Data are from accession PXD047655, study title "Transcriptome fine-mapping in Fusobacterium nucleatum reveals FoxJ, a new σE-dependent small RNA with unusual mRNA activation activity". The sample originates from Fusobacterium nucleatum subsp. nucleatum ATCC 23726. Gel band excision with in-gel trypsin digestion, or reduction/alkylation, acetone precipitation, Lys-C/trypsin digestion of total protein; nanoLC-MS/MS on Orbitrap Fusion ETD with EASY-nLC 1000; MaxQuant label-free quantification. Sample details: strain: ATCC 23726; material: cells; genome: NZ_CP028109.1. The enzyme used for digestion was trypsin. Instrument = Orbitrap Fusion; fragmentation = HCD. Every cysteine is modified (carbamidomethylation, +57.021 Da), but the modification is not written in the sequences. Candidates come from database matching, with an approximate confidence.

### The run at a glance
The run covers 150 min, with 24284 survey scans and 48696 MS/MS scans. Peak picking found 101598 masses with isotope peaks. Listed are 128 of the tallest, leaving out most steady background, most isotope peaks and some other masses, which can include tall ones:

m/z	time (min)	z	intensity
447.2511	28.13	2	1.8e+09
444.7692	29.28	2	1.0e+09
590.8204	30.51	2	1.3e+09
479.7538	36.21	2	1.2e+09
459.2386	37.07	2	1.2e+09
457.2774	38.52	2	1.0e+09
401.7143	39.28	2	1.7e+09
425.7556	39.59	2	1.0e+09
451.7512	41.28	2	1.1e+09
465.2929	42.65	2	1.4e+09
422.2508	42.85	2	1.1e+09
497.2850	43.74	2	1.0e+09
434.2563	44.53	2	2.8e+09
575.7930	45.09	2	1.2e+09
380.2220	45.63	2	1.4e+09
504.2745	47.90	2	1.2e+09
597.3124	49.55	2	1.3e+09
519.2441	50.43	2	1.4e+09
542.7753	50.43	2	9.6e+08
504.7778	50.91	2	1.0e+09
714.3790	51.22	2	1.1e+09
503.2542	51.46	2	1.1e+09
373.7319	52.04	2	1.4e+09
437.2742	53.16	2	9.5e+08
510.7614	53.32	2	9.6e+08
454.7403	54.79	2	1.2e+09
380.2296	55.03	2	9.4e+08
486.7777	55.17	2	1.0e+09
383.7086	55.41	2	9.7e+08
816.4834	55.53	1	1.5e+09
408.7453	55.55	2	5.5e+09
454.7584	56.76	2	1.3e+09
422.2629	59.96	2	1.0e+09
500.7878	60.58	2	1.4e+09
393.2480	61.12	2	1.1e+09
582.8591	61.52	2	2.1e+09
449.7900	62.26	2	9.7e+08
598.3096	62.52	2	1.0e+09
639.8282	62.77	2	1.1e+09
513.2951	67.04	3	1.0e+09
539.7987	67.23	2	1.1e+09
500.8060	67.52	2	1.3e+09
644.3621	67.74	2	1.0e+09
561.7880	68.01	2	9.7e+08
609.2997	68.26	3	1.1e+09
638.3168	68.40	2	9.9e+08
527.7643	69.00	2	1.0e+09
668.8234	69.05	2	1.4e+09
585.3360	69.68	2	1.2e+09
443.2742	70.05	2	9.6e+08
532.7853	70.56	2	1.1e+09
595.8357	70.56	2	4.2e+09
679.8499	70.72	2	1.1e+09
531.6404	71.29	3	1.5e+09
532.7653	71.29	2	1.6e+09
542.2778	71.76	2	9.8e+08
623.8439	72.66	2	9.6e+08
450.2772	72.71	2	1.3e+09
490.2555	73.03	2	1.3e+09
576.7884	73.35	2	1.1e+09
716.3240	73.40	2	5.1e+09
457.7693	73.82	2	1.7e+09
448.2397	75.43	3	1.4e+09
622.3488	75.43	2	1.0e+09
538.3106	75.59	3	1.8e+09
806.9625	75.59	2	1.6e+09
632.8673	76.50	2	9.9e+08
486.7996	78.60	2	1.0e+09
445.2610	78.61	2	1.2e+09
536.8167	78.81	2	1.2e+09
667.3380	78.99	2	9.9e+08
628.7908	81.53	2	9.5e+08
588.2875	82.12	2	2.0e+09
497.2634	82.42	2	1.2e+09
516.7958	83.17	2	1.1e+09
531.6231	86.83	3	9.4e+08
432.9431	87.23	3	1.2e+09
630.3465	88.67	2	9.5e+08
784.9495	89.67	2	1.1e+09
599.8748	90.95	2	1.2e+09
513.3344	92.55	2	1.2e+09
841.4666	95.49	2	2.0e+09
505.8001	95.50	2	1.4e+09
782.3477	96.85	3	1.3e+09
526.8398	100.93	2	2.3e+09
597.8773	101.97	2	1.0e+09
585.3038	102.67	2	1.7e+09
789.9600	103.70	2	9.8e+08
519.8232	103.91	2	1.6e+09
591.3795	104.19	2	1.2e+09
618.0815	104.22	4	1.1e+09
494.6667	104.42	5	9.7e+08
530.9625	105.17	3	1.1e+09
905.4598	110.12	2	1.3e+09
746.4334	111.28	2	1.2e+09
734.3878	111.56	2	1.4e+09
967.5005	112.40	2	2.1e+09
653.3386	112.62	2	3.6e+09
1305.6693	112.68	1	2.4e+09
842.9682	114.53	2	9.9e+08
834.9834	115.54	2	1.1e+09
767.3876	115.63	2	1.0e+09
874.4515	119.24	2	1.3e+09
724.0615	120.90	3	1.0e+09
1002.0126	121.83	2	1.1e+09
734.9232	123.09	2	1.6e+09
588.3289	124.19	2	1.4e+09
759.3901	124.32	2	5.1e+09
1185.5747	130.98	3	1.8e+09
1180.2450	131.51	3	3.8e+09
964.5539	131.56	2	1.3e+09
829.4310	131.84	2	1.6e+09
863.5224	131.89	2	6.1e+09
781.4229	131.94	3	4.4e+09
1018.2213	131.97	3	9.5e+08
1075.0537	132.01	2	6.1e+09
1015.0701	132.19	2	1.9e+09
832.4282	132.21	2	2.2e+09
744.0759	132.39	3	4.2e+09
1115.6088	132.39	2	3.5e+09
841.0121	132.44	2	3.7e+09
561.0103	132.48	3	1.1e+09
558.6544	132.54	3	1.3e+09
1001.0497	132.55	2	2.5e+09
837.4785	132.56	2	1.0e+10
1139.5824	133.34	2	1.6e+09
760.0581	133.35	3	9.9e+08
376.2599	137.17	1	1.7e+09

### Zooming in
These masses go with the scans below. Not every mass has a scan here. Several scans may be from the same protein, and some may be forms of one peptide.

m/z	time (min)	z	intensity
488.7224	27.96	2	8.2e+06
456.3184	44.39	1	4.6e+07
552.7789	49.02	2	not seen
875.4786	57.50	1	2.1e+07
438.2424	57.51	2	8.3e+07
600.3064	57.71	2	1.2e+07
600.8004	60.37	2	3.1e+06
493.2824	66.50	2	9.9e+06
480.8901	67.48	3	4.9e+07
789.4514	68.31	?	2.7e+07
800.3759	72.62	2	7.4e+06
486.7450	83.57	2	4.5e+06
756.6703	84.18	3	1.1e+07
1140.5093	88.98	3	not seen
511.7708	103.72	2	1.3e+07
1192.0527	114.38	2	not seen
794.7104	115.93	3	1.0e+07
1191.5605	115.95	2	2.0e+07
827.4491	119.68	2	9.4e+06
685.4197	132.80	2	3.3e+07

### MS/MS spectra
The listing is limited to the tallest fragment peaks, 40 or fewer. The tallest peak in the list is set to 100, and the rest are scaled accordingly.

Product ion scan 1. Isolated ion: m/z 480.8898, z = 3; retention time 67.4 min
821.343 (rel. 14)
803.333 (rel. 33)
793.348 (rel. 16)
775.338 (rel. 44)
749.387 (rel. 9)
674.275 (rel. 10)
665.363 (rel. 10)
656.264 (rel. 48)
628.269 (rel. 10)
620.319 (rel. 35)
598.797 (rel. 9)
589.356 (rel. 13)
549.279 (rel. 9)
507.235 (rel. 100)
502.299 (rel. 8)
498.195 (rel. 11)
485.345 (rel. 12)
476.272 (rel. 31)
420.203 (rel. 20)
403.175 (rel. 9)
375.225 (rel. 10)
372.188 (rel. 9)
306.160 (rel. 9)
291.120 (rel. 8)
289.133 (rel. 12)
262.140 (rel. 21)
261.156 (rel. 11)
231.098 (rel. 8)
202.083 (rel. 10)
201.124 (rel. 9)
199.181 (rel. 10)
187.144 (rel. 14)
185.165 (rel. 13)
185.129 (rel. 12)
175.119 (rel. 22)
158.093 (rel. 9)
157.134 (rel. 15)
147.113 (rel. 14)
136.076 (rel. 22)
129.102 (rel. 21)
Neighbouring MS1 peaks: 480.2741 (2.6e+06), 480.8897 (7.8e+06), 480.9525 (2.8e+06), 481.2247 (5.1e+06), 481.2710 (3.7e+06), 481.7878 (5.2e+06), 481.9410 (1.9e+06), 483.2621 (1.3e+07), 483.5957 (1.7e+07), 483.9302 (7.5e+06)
Likeliest peptide: EDDRTGFLSNMR
Reliability: almost certain, 99%
Lower-ranked matches: none found
Source protein: Peptidase, S41 family (ctpA, D5RD53)
Labelled peaks: 175.119 is y1, 306.160 is y2, 420.203 is y3, 507.235 is y4, 620.319 is y5, 598.797 is y10^2, 674.275 is b6, 821.343 is b7, 158.093 is y1-NH3, 289.133 is y2-NH3, 403.175 is y3-NH3, 498.195 is b4-H2O, 656.264 is b6-H2O, 803.333 is b7-H2O, 793.348 is a7, 201.124 is int. LS, 202.083 is int. SN

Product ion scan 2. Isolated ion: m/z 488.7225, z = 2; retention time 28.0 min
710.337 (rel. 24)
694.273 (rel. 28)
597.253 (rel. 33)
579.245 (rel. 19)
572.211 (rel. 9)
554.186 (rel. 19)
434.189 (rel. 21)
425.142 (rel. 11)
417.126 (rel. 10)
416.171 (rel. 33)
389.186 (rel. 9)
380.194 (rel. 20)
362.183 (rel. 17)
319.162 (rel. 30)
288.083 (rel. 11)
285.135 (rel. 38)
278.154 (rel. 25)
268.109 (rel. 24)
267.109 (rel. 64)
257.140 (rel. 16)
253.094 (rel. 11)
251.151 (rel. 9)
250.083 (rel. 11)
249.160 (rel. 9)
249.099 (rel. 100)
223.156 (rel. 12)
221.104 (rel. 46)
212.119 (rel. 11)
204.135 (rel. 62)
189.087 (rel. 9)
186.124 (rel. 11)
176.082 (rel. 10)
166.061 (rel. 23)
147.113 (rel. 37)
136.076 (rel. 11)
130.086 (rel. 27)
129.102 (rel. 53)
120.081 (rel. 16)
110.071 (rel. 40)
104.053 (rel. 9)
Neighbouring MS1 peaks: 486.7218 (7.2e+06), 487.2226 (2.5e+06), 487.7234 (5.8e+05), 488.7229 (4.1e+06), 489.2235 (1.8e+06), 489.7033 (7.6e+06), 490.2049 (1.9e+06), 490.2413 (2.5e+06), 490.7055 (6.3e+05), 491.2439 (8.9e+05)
Likeliest peptide: EHIYDDGK
Reliability: almost certain, 99%
Lower-ranked matches: none found
Source protein: ATPase AAA-type core domain-containing protein (HMPREF0397_1667, D5REN2)
Labelled peaks: 147.113 is y1, 204.135 is y2, 319.162 is y3, 434.189 is y4, 597.253 is y5, 710.337 is y6, 267.109 is b2, 380.194 is b3, 129.102 is y1-H2O, 130.086 is y1-NH3, 186.124 is y2-H2O, 579.245 is y5-H2O, 249.099 is b2-H2O, 362.183 is b3-H2O, 223.156 is int. HI-CO, 251.151 is int. HI, 288.083 is int. DDG, 110.071 is Imm-H, 136.076 is Imm-Y

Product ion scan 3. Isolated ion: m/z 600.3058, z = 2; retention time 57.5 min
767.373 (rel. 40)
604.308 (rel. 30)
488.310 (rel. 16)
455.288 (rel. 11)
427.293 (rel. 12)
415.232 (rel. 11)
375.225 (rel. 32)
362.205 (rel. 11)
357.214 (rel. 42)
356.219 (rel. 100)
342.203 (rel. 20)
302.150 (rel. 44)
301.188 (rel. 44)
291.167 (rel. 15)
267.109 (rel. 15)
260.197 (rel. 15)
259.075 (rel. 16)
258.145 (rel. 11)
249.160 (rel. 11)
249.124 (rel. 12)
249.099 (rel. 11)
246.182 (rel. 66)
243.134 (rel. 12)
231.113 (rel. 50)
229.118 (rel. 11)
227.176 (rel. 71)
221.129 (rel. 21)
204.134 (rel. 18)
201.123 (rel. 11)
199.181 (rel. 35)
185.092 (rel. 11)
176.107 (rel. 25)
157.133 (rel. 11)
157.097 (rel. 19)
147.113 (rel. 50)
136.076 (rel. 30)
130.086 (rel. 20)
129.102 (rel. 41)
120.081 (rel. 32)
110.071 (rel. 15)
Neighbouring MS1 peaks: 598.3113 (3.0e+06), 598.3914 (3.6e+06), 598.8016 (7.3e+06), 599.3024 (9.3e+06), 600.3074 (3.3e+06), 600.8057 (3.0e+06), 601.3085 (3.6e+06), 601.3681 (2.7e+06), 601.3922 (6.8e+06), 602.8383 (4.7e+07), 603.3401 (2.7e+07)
Likeliest peptide: FTAIYGANASGK
Reliability: almost certain, 99%
Lower-ranked matches: none found
Source protein: ATPase AAA-type core domain-containing protein (HMPREF0397_1667, D5REN2)
Labelled peaks: 147.113 is y1, 204.134 is y2, 291.167 is y3, 362.205 is y4, 604.308 is y7, 767.373 is y8, 249.124 is b2, 129.102 is y1-H2O, 130.086 is y1-NH3, 231.113 is b2-H2O, 302.150 is b3-H2O, 415.232 is b4-H2O, 221.129 is a2, 120.081 is Imm-F, 136.076 is Imm-Y

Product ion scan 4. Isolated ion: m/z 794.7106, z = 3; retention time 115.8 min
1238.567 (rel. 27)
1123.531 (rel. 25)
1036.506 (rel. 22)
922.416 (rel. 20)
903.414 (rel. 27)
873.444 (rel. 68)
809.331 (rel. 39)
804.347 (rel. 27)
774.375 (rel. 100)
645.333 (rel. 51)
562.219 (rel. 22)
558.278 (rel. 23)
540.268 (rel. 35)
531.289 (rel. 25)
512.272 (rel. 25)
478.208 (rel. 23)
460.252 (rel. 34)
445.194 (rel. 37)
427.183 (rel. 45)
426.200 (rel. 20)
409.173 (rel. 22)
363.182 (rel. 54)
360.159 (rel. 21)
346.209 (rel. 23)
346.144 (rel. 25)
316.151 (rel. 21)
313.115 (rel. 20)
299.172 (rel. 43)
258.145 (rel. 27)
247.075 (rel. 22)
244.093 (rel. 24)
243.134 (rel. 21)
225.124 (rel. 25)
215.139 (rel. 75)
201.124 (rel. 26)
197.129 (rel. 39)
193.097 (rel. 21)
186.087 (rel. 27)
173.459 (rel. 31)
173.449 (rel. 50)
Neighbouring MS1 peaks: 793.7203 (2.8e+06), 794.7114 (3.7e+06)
Likeliest peptide: EISDIMDVIQDSYVENANAQK
Reliability: almost certain, 99%
Lower-ranked matches: none found
Source protein: Peptidase, S41 family (ctpA, D5RD53)
Labelled peaks: 346.209 is y3, 460.252 is y4, 531.289 is y5, 645.333 is y6, 774.375 is y7, 873.444 is y8, 1036.506 is y9, 1123.531 is y10, 1238.567 is y11, 243.134 is b2, 445.194 is b4, 558.278 is b5, 804.347 is b7, 903.414 is b8, 258.145 is y2-NH3, 225.124 is b2-H2O, 427.183 is b4-H2O, 540.268 is b5-H2O, 215.139 is a2, 186.087 is int. NA, 201.124 is int. IS, 244.093 is int. QD, 247.075 is int. MD, 316.151 is int. ISD, 346.144 is int. MDV, 360.159 is int. DIM

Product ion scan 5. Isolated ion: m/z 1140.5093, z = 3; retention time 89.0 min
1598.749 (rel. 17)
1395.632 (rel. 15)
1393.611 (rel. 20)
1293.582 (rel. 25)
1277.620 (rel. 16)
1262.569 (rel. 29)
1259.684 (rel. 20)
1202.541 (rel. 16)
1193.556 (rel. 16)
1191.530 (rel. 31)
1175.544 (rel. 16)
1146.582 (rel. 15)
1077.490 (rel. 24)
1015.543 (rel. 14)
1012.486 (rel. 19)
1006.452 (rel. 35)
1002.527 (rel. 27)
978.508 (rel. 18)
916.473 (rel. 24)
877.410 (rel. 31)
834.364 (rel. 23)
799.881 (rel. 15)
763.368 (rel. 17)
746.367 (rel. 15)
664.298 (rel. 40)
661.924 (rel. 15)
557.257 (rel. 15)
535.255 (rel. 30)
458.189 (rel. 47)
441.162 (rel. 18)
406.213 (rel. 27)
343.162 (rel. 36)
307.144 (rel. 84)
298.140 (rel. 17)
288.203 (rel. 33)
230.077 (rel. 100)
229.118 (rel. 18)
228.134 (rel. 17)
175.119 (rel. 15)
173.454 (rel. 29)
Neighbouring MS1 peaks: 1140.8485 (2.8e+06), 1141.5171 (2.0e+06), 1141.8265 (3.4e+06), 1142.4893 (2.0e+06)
Likeliest peptide: DNLDVNYPDRPISNYSYMANAENVEEVCK
Reliability: almost certain, 99%
Lower-ranked matches: none found
Source protein: ATPase AAA-type core domain-containing protein (HMPREF0397_1667, D5REN2)
Labelled peaks: 307.144 is y2, 406.213 is y3, 535.255 is y4, 664.298 is y5, 763.368 is y6, 877.410 is y7, 1006.452 is y8, 1077.490 is y9, 1191.530 is y10, 1262.569 is y11, 1393.611 is y12, 1293.582 is y22^2, 230.077 is b2, 343.162 is b3, 458.189 is b4, 557.257 is b5, 834.364 is b7, 1202.541 is b10, 441.162 is b4-NH3, 228.134 is int. NL, 229.118 is int. LD

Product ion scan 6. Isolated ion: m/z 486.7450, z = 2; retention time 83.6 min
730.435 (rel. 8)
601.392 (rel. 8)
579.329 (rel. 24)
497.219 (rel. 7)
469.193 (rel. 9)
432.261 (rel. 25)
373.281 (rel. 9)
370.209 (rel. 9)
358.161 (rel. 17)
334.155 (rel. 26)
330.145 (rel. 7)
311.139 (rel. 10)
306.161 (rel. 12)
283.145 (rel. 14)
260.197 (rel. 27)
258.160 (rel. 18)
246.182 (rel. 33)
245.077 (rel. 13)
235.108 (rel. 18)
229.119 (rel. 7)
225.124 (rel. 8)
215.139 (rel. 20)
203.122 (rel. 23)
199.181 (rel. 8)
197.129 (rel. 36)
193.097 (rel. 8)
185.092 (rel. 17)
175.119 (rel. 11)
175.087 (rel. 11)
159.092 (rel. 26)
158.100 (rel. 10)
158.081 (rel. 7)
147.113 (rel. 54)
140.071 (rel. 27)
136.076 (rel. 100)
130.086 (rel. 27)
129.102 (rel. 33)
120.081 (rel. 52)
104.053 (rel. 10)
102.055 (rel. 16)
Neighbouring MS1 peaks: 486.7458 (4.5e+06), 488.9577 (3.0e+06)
Likeliest peptide: ETYFWVK
Reliability: more likely than not, 80%
Lower-ranked matches: none found
Source protein: ATPase AAA-type core domain-containing protein (HMPREF0397_1667, D5REN2), if the peptide is right
Labelled peaks: 147.113 is y1, 246.182 is y2, 432.261 is y3, 579.329 is y4, 129.102 is y1-H2O, 130.086 is y1-NH3, 102.055 is a1, 283.145 is int. YF-CO, 306.161 is int. FW-CO, 311.139 is int. YF, 334.155 is int. FW, 497.219 is int. YFW, 120.081 is Imm-F, 136.076 is Imm-Y, 159.092 is Imm-W

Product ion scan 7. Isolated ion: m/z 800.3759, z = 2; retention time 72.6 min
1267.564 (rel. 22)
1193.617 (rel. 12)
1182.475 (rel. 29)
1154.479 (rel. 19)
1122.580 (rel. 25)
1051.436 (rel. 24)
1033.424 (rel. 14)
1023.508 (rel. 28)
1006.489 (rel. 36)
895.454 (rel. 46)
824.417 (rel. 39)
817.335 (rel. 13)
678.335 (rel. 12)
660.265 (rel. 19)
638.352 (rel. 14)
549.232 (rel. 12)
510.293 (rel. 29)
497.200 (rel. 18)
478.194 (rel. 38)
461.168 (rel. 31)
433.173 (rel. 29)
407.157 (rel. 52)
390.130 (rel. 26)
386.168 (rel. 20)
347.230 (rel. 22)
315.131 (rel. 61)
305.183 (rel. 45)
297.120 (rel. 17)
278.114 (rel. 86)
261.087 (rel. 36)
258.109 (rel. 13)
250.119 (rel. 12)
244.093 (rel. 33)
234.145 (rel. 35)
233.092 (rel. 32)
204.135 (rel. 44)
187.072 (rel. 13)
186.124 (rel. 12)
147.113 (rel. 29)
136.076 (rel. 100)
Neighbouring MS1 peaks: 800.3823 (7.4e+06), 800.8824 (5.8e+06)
Likeliest peptide: EDGRTEEFSMLTGK
Reliability: highly likely, 90%
Lower-ranked matches: none found
Source protein: ATPase AAA-type core domain-containing protein (HMPREF0397_1667, D5REN2)
Labelled peaks: 147.113 is y1, 204.135 is y2, 305.183 is y3, 678.335 is y12^2, 817.335 is b7, 1051.436 is b9, 1182.475 is b10, 186.124 is y2-H2O, 1033.424 is b9-H2O, 1154.479 is a10
Apparently also in the isolation window: YNEAVQAGEQYLSK/2 at m/z 800.39, with 234.145 is y2, 278.114 is b2, 347.230 is y3, 407.157 is b3, 478.194 is b4, 510.293 is y4, 638.352 is y5, 824.417 is y7, 895.454 is y8, 1023.508 is y9, 1122.580 is y10, 1193.617 is y11

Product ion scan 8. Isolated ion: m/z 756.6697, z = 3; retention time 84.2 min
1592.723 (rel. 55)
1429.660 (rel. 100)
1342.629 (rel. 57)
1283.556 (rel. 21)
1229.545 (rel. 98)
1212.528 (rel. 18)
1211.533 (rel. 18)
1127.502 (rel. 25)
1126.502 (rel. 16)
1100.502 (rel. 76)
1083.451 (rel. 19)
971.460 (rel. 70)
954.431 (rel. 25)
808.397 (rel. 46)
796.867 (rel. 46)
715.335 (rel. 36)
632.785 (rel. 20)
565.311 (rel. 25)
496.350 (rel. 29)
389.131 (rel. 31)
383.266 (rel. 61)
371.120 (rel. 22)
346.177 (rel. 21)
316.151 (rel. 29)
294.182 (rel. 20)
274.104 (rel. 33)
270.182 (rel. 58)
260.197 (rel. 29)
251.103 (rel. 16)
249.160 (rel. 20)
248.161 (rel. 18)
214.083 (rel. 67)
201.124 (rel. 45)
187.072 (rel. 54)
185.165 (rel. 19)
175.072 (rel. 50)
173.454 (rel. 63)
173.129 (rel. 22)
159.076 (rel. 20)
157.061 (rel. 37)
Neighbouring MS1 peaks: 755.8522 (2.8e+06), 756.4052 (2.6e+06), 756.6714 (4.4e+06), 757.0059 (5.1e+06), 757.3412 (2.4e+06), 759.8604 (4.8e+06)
Likeliest peptide: SSGESDIYSLEEYNERFDK
Reliability: almost certain, 99%
Lower-ranked matches: none found
Source protein: ATPase AAA-type core domain-containing protein (HMPREF0397_1667, D5REN2)
Labelled peaks: 565.311 is y4, 808.397 is y6, 971.460 is y7, 1100.502 is y8, 1229.545 is y9, 1342.629 is y10, 1429.660 is y11, 715.335 is y11^2, 1592.723 is y12, 796.867 is y12^2, 954.431 is y15^2, 175.072 is b2, 1211.533 is y9-H2O, 1212.528 is y9-NH3, 157.061 is b2-H2O, 214.083 is b3-H2O, 159.076 is int. GE-CO, 173.129 is int. SL-CO, 187.072 is int. GE, 201.124 is int. SL, 251.103 is int. YS, 274.104 is int. SGE, 316.151 is int. SDI, 389.131 is int. GESD

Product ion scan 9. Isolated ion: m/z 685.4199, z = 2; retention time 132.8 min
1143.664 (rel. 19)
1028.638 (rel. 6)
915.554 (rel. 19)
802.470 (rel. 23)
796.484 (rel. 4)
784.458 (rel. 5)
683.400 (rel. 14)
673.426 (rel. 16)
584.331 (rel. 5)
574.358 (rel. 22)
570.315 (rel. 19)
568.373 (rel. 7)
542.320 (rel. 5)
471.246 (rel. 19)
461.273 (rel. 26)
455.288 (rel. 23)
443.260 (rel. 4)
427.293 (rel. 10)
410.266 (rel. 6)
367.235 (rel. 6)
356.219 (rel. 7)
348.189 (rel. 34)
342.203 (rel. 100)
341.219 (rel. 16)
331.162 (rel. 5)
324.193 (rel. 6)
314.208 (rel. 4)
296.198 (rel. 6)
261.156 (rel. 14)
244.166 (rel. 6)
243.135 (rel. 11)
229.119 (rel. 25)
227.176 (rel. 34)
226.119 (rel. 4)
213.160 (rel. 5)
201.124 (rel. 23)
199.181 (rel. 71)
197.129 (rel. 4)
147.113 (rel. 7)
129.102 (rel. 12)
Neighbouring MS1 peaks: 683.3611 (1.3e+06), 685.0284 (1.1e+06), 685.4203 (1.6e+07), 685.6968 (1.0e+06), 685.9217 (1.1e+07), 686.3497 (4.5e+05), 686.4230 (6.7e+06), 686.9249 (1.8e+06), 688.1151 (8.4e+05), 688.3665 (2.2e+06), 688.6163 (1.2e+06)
Likeliest peptide: LLDLLEVLLSNK
Reliability: almost certain, 99%
Lower-ranked matches: none found
Source protein: ATPase AAA-type core domain-containing protein (HMPREF0397_1667, D5REN2)
Labelled peaks: 147.113 is y1, 261.156 is y2, 348.189 is y3, 461.273 is y4, 574.358 is y5, 673.426 is y6, 802.470 is y7, 915.554 is y8, 1028.638 is y9, 1143.664 is y10, 227.176 is b2, 342.203 is b3, 455.288 is b4, 568.373 is b5, 796.484 is b7, 129.102 is y1-H2O, 331.162 is y3-NH3, 443.260 is y4-H2O, 784.458 is y7-H2O, 324.193 is b3-H2O, 199.181 is a2, 314.208 is a3, 427.293 is a4, 201.124 is int. LS, 213.160 is int. VL, 229.119 is int. LD, 243.135 is int. LE, 356.219 is int. LLE, 471.246 is int. DLLE

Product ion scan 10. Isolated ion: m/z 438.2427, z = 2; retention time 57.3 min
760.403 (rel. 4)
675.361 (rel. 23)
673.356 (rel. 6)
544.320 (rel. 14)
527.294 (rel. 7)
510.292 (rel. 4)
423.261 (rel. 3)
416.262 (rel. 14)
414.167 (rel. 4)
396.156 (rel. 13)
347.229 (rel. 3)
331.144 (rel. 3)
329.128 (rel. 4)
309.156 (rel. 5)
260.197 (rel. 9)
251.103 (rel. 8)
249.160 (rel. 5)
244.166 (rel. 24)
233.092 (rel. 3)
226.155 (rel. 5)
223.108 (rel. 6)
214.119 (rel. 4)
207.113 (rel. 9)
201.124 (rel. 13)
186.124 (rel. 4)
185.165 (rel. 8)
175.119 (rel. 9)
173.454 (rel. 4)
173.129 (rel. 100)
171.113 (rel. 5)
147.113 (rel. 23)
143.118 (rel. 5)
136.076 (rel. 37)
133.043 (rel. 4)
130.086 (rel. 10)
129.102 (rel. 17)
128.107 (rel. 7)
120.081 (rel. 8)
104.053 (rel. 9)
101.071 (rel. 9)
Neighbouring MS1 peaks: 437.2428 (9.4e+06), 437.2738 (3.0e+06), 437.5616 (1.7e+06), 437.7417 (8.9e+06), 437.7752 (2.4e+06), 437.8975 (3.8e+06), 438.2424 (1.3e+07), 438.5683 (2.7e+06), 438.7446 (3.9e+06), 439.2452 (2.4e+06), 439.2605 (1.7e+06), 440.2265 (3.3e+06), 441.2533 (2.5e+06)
Likeliest peptide: SLMQGALR
Reliability: almost certain, 99%
Lower-ranked matches: none found
Source protein: Peptidase, S41 family (ctpA, D5RD53)
Labelled peaks: 175.119 is y1, 416.262 is y4, 544.320 is y5, 675.361 is y6, 201.124 is b2, 527.294 is y5-NH3, 173.129 is a2, 101.071 is Imm-Q, 104.053 is Imm-M

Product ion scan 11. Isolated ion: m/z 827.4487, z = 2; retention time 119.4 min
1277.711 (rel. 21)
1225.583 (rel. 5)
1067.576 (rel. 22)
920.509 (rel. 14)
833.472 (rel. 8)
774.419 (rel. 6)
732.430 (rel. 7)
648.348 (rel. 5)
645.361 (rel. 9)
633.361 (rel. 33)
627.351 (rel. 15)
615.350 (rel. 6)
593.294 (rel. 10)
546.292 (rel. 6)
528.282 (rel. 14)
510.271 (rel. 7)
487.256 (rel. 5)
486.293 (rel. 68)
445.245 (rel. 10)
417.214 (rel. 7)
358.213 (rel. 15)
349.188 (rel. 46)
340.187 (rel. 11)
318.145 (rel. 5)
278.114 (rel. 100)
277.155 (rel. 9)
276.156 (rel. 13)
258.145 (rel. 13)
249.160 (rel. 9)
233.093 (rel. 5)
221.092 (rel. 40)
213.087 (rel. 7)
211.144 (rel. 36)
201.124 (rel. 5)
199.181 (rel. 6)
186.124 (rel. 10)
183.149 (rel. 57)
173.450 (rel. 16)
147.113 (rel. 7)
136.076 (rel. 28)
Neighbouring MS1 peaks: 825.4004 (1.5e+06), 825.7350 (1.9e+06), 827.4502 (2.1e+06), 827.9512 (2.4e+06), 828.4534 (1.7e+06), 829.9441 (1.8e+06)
Likeliest peptide: YGGVPIFSTVFPIEK
Reliability: almost certain, 99%
Lower-ranked matches: none found
Source protein: ATPase AAA-type core domain-containing protein (HMPREF0397_1667, D5REN2)
Labelled peaks: 147.113 is y1, 276.156 is y2, 486.293 is y4, 633.361 is y5, 732.430 is y6, 833.472 is y7, 920.509 is y8, 1067.576 is y9, 1277.711 is y11, 221.092 is b2, 278.114 is b3, 258.145 is y2-H2O, 615.350 is y5-H2O, 183.149 is int. PI-CO, 201.124 is int. TV, 211.144 is int. PI, 340.187 is int. PIE, 358.213 is int. PIF, 445.245 is int. PIFS, 487.256 is int. FPIE, 546.292 is int. PIFST, 645.361 is int. PIFSTV, 136.076 is Imm-Y

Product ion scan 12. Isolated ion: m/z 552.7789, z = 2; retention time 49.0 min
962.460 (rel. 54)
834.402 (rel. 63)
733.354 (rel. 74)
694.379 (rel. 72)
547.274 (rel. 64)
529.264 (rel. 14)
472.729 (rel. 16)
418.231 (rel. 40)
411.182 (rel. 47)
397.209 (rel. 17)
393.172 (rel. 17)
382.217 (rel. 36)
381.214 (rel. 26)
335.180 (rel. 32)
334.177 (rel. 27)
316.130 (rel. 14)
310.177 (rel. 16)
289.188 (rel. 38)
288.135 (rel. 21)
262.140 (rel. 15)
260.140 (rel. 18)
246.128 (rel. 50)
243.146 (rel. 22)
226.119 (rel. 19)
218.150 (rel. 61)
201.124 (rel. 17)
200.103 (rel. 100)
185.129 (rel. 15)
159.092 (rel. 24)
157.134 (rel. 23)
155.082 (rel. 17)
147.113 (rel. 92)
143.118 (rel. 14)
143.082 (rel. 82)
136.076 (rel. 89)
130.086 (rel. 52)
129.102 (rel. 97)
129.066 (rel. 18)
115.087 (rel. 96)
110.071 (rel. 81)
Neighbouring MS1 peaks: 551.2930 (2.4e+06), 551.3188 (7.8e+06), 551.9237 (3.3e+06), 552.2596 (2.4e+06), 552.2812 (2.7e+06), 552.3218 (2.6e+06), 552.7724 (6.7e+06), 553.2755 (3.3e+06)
Likeliest peptide: CLHPSLSYK
Reliability: almost certain, 99%
Lower-ranked matches: none found
Source protein: ATPase AAA-type core domain-containing protein (HMPREF0397_1667, D5REN2)
Labelled peaks: 147.113 is y1, 310.177 is y2, 397.209 is y3, 694.379 is y6, 411.182 is b3, 129.102 is y1-H2O, 130.086 is y1-NH3, 393.172 is b3-H2O, 246.128 is a2, 110.071 is Imm-H, 136.076 is Imm-Y
Apparently also in the isolation window: AAGATWEEAAK/2 at m/z 552.77, with 143.082 is b2, 200.103 is b3, 218.150 is y2, 289.188 is y3, 418.231 is y4, 547.274 is y5, 733.354 is y6, 834.402 is y7, 962.460 is y9

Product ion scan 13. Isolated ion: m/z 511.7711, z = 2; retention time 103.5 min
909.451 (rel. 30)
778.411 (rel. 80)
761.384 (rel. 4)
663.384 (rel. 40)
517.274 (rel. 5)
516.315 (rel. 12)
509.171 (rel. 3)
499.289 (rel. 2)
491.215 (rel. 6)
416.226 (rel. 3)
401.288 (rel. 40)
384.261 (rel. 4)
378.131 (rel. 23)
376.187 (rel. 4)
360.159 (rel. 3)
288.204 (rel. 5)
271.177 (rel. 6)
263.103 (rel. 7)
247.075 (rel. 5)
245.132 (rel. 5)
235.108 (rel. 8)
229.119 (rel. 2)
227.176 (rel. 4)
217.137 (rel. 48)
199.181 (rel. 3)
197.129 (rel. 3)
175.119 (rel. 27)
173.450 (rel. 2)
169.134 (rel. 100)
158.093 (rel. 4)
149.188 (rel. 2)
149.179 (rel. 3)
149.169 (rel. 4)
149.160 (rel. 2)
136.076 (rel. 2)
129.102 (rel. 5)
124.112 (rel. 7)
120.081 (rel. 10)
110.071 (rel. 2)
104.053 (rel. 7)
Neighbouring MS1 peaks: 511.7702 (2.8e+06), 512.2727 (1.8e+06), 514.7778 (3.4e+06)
Likeliest peptide: LMDFDLLR
Reliability: almost certain, 99%
Lower-ranked matches: none found
Source protein: ATPase AAA-type core domain-containing protein (HMPREF0397_1667, D5REN2)
Labelled peaks: 175.119 is y1, 288.204 is y2, 401.288 is y3, 516.315 is y4, 663.384 is y5, 778.411 is y6, 909.451 is y7, 245.132 is b2, 360.159 is b3, 158.093 is y1-NH3, 271.177 is y2-NH3, 384.261 is y3-NH3, 499.289 is y4-NH3, 761.384 is y6-NH3, 217.137 is a2, 199.181 is int. LL-CO, 227.176 is int. LL, 229.119 is int. DL, 235.108 is int. DF-CO, 247.075 is int. MD, 263.103 is int. DF, 376.187 is int. FDL, 378.131 is int. DFD, 491.215 is int. DFDL, 509.171 is int. MDFD, 104.053 is Imm-M, 120.081 is Imm-F

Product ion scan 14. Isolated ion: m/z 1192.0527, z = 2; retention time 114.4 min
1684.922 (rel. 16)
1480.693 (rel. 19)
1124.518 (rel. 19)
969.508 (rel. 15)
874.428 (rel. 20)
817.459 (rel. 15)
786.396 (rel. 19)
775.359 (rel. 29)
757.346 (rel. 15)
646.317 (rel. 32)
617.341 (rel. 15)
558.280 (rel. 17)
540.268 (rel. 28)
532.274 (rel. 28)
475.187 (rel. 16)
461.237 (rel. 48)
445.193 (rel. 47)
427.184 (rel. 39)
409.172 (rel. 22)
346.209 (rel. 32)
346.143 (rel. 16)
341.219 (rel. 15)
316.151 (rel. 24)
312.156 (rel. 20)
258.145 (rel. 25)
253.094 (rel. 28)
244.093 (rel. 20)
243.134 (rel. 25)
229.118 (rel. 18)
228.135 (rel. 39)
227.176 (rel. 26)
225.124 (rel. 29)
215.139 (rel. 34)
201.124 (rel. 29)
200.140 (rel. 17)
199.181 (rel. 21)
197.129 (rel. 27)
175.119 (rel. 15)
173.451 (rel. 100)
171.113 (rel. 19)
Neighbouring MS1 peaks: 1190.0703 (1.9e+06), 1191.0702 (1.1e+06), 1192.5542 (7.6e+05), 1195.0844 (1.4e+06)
Against scan 4, this peptide measures about 0.98 Da heavier. Recurring here: scan 4's b2, b4, b5 and y3. Shifted by that mass: that scan's y4 to 461.237, y5 to 532.274, y6 to 646.317, y7 to 775.359, y8 to 874.428.
Likeliest peptide: EISDIMDVIQDSYVENAN[Deamidated]AQK
Reliability: almost certain, 98%
Lower-ranked matches: none found
Source protein: Peptidase, S41 family (ctpA, D5RD53)
Labelled peaks: 346.209 is y3, 461.237 is y4, 532.274 is y5, 646.317 is y6, 775.359 is y7, 874.428 is y8, 1124.518 is y10, 1480.693 is y13, 243.134 is b2, 445.193 is b4, 558.280 is b5, 258.145 is y2-NH3, 757.346 is y7-H2O, 225.124 is b2-H2O, 312.156 is b3-H2O, 427.184 is b4-H2O, 540.268 is b5-H2O, 215.139 is a2, 201.124 is int. IS, 229.118 is int. DI, 244.093 is int. QD, 316.151 is int. ISD, 341.219 is int. VIQ, 346.143 is int. MDV, 475.187 is int. DIMD

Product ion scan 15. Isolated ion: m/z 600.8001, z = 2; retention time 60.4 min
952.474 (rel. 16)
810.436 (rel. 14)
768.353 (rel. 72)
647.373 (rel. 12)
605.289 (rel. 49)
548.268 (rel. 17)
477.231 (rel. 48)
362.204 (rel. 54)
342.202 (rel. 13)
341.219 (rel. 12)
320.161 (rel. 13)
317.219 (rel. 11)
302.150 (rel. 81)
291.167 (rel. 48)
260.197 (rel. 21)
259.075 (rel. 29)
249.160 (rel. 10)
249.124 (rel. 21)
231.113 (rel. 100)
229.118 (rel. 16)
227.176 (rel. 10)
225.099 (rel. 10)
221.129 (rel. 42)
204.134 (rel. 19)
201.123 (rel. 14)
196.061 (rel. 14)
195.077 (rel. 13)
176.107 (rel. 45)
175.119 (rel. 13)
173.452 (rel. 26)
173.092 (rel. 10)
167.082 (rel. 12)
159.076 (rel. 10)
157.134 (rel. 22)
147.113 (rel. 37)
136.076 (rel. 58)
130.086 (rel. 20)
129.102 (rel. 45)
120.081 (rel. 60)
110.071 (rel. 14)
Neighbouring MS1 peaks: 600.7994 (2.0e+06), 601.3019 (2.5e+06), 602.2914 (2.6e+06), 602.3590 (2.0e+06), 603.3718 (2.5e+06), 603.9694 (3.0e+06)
Relative to scan 3, this peptide measures about 0.99 Da heavier. The peaks in common include scan 3's b2, y1, y2, y3 and y4. Moved by the same mass: that scan's y7 to 605.289, y8 to 768.353.
Likeliest peptide: FTAIYGAN[Deamidated]ASGK
Reliability: almost certain, 99%
Lower-ranked matches: none found
Source protein: ATPase AAA-type core domain-containing protein (HMPREF0397_1667, D5REN2)
Labelled peaks: 147.113 is y1, 204.134 is y2, 291.167 is y3, 362.204 is y4, 477.231 is y5, 548.268 is y6, 605.289 is y7, 768.353 is y8, 952.474 is y10, 249.124 is b2, 320.161 is b3, 129.102 is y1-H2O, 130.086 is y1-NH3, 231.113 is b2-H2O, 302.150 is b3-H2O, 221.129 is a2, 159.076 is int. AS, 173.092 is int. TA, 120.081 is Imm-F, 136.076 is Imm-Y

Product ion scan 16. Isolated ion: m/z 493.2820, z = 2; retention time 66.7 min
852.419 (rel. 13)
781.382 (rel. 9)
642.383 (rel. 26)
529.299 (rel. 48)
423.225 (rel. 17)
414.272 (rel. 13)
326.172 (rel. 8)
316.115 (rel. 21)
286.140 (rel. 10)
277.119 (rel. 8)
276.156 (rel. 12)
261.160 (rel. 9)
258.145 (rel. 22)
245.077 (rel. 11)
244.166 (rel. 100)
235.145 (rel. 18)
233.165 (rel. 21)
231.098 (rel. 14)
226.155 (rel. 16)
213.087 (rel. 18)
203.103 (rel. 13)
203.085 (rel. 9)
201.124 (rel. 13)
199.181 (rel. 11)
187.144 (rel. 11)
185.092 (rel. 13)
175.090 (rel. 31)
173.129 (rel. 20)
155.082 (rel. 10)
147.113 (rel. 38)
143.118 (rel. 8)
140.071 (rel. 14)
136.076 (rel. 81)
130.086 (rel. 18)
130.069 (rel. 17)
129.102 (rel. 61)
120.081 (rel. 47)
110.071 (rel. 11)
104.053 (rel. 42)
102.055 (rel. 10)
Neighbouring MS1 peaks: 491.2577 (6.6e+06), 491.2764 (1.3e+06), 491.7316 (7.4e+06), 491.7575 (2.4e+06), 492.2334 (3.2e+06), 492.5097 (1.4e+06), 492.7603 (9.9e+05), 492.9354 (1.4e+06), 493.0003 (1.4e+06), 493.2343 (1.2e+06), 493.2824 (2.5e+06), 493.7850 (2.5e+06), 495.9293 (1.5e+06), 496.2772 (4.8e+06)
Likeliest peptide: ETIIN[Deamidated]GLPK
Reliability: almost certain, 99%
Lower-ranked matches: none found
Source protein: ATPase AAA-type core domain-containing protein (HMPREF0397_1667, D5REN2)
Labelled peaks: 147.113 is y1, 244.166 is y2, 414.272 is y4, 529.299 is y5, 642.383 is y6, 231.098 is b2, 129.102 is y1-H2O, 130.086 is y1-NH3, 226.155 is y2-H2O, 213.087 is b2-H2O, 326.172 is b3-H2O, 102.055 is a1, 203.103 is a2, 286.140 is int. IN[Deamidated]G

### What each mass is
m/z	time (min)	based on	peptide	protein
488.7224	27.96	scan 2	EHIYDDGK	ATPase AAA-type core domain-containing protein (D5REN2)
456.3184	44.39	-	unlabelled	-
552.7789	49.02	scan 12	CLHPSLSYK	ATPase AAA-type core domain-containing protein (D5REN2)
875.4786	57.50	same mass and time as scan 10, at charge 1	SLMQGALR	ctpA
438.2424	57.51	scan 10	SLMQGALR	ctpA
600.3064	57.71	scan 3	FTAIYGANASGK	ATPase AAA-type core domain-containing protein (D5REN2)
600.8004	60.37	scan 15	FTAIYGAN[Deamidated]ASGK	ATPase AAA-type core domain-containing protein (D5REN2)
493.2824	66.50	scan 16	ETIIN[Deamidated]GLPK	ATPase AAA-type core domain-containing protein (D5REN2)
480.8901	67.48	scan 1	EDDRTGFLSNMR	ctpA
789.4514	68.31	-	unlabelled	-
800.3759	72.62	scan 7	EDGRTEEFSMLTGK	ATPase AAA-type core domain-containing protein (D5REN2)
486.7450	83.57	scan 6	ETYFWVK (uncertain)	ATPase AAA-type core domain-containing protein (D5REN2), if the peptide is right
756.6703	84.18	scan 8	SSGESDIYSLEEYNERFDK	ATPase AAA-type core domain-containing protein (D5REN2)
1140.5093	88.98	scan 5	DNLDVNYPDRPISNYSYMANAENVEEVCK	ATPase AAA-type core domain-containing protein (D5REN2)
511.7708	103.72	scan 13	LMDFDLLR	ATPase AAA-type core domain-containing protein (D5REN2)
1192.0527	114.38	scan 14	EISDIMDVIQDSYVENAN[Deamidated]AQK	ctpA
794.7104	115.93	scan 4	EISDIMDVIQDSYVENANAQK	ctpA
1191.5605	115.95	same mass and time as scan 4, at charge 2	EISDIMDVIQDSYVENANAQK	ctpA
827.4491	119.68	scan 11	YGGVPIFSTVFPIEK	ATPase AAA-type core domain-containing protein (D5REN2)
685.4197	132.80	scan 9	LLDLLEVLLSNK	ATPase AAA-type core domain-containing protein (D5REN2)

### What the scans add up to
- Scans 1, 4, 10 and 14: 3 peptides of Peptidase, S41 family (ctpA, D5RD53). These scans cover residues 23-34, 38-58 and 78-85 of its 439 residues.
- Scans 2, 3, 5, 7, 8, 9, 11, 12, 13, 15 and 16: 10 peptides of ATPase AAA-type core domain-containing protein (HMPREF0397_1667, D5REN2). These scans cover residues 17-30, 36-43, 49-60, 72-80, 212-240, 343-354, 366-374, 399-406, 417-435 and 446-460 of its 462 residues. Scan 6 may belong here too.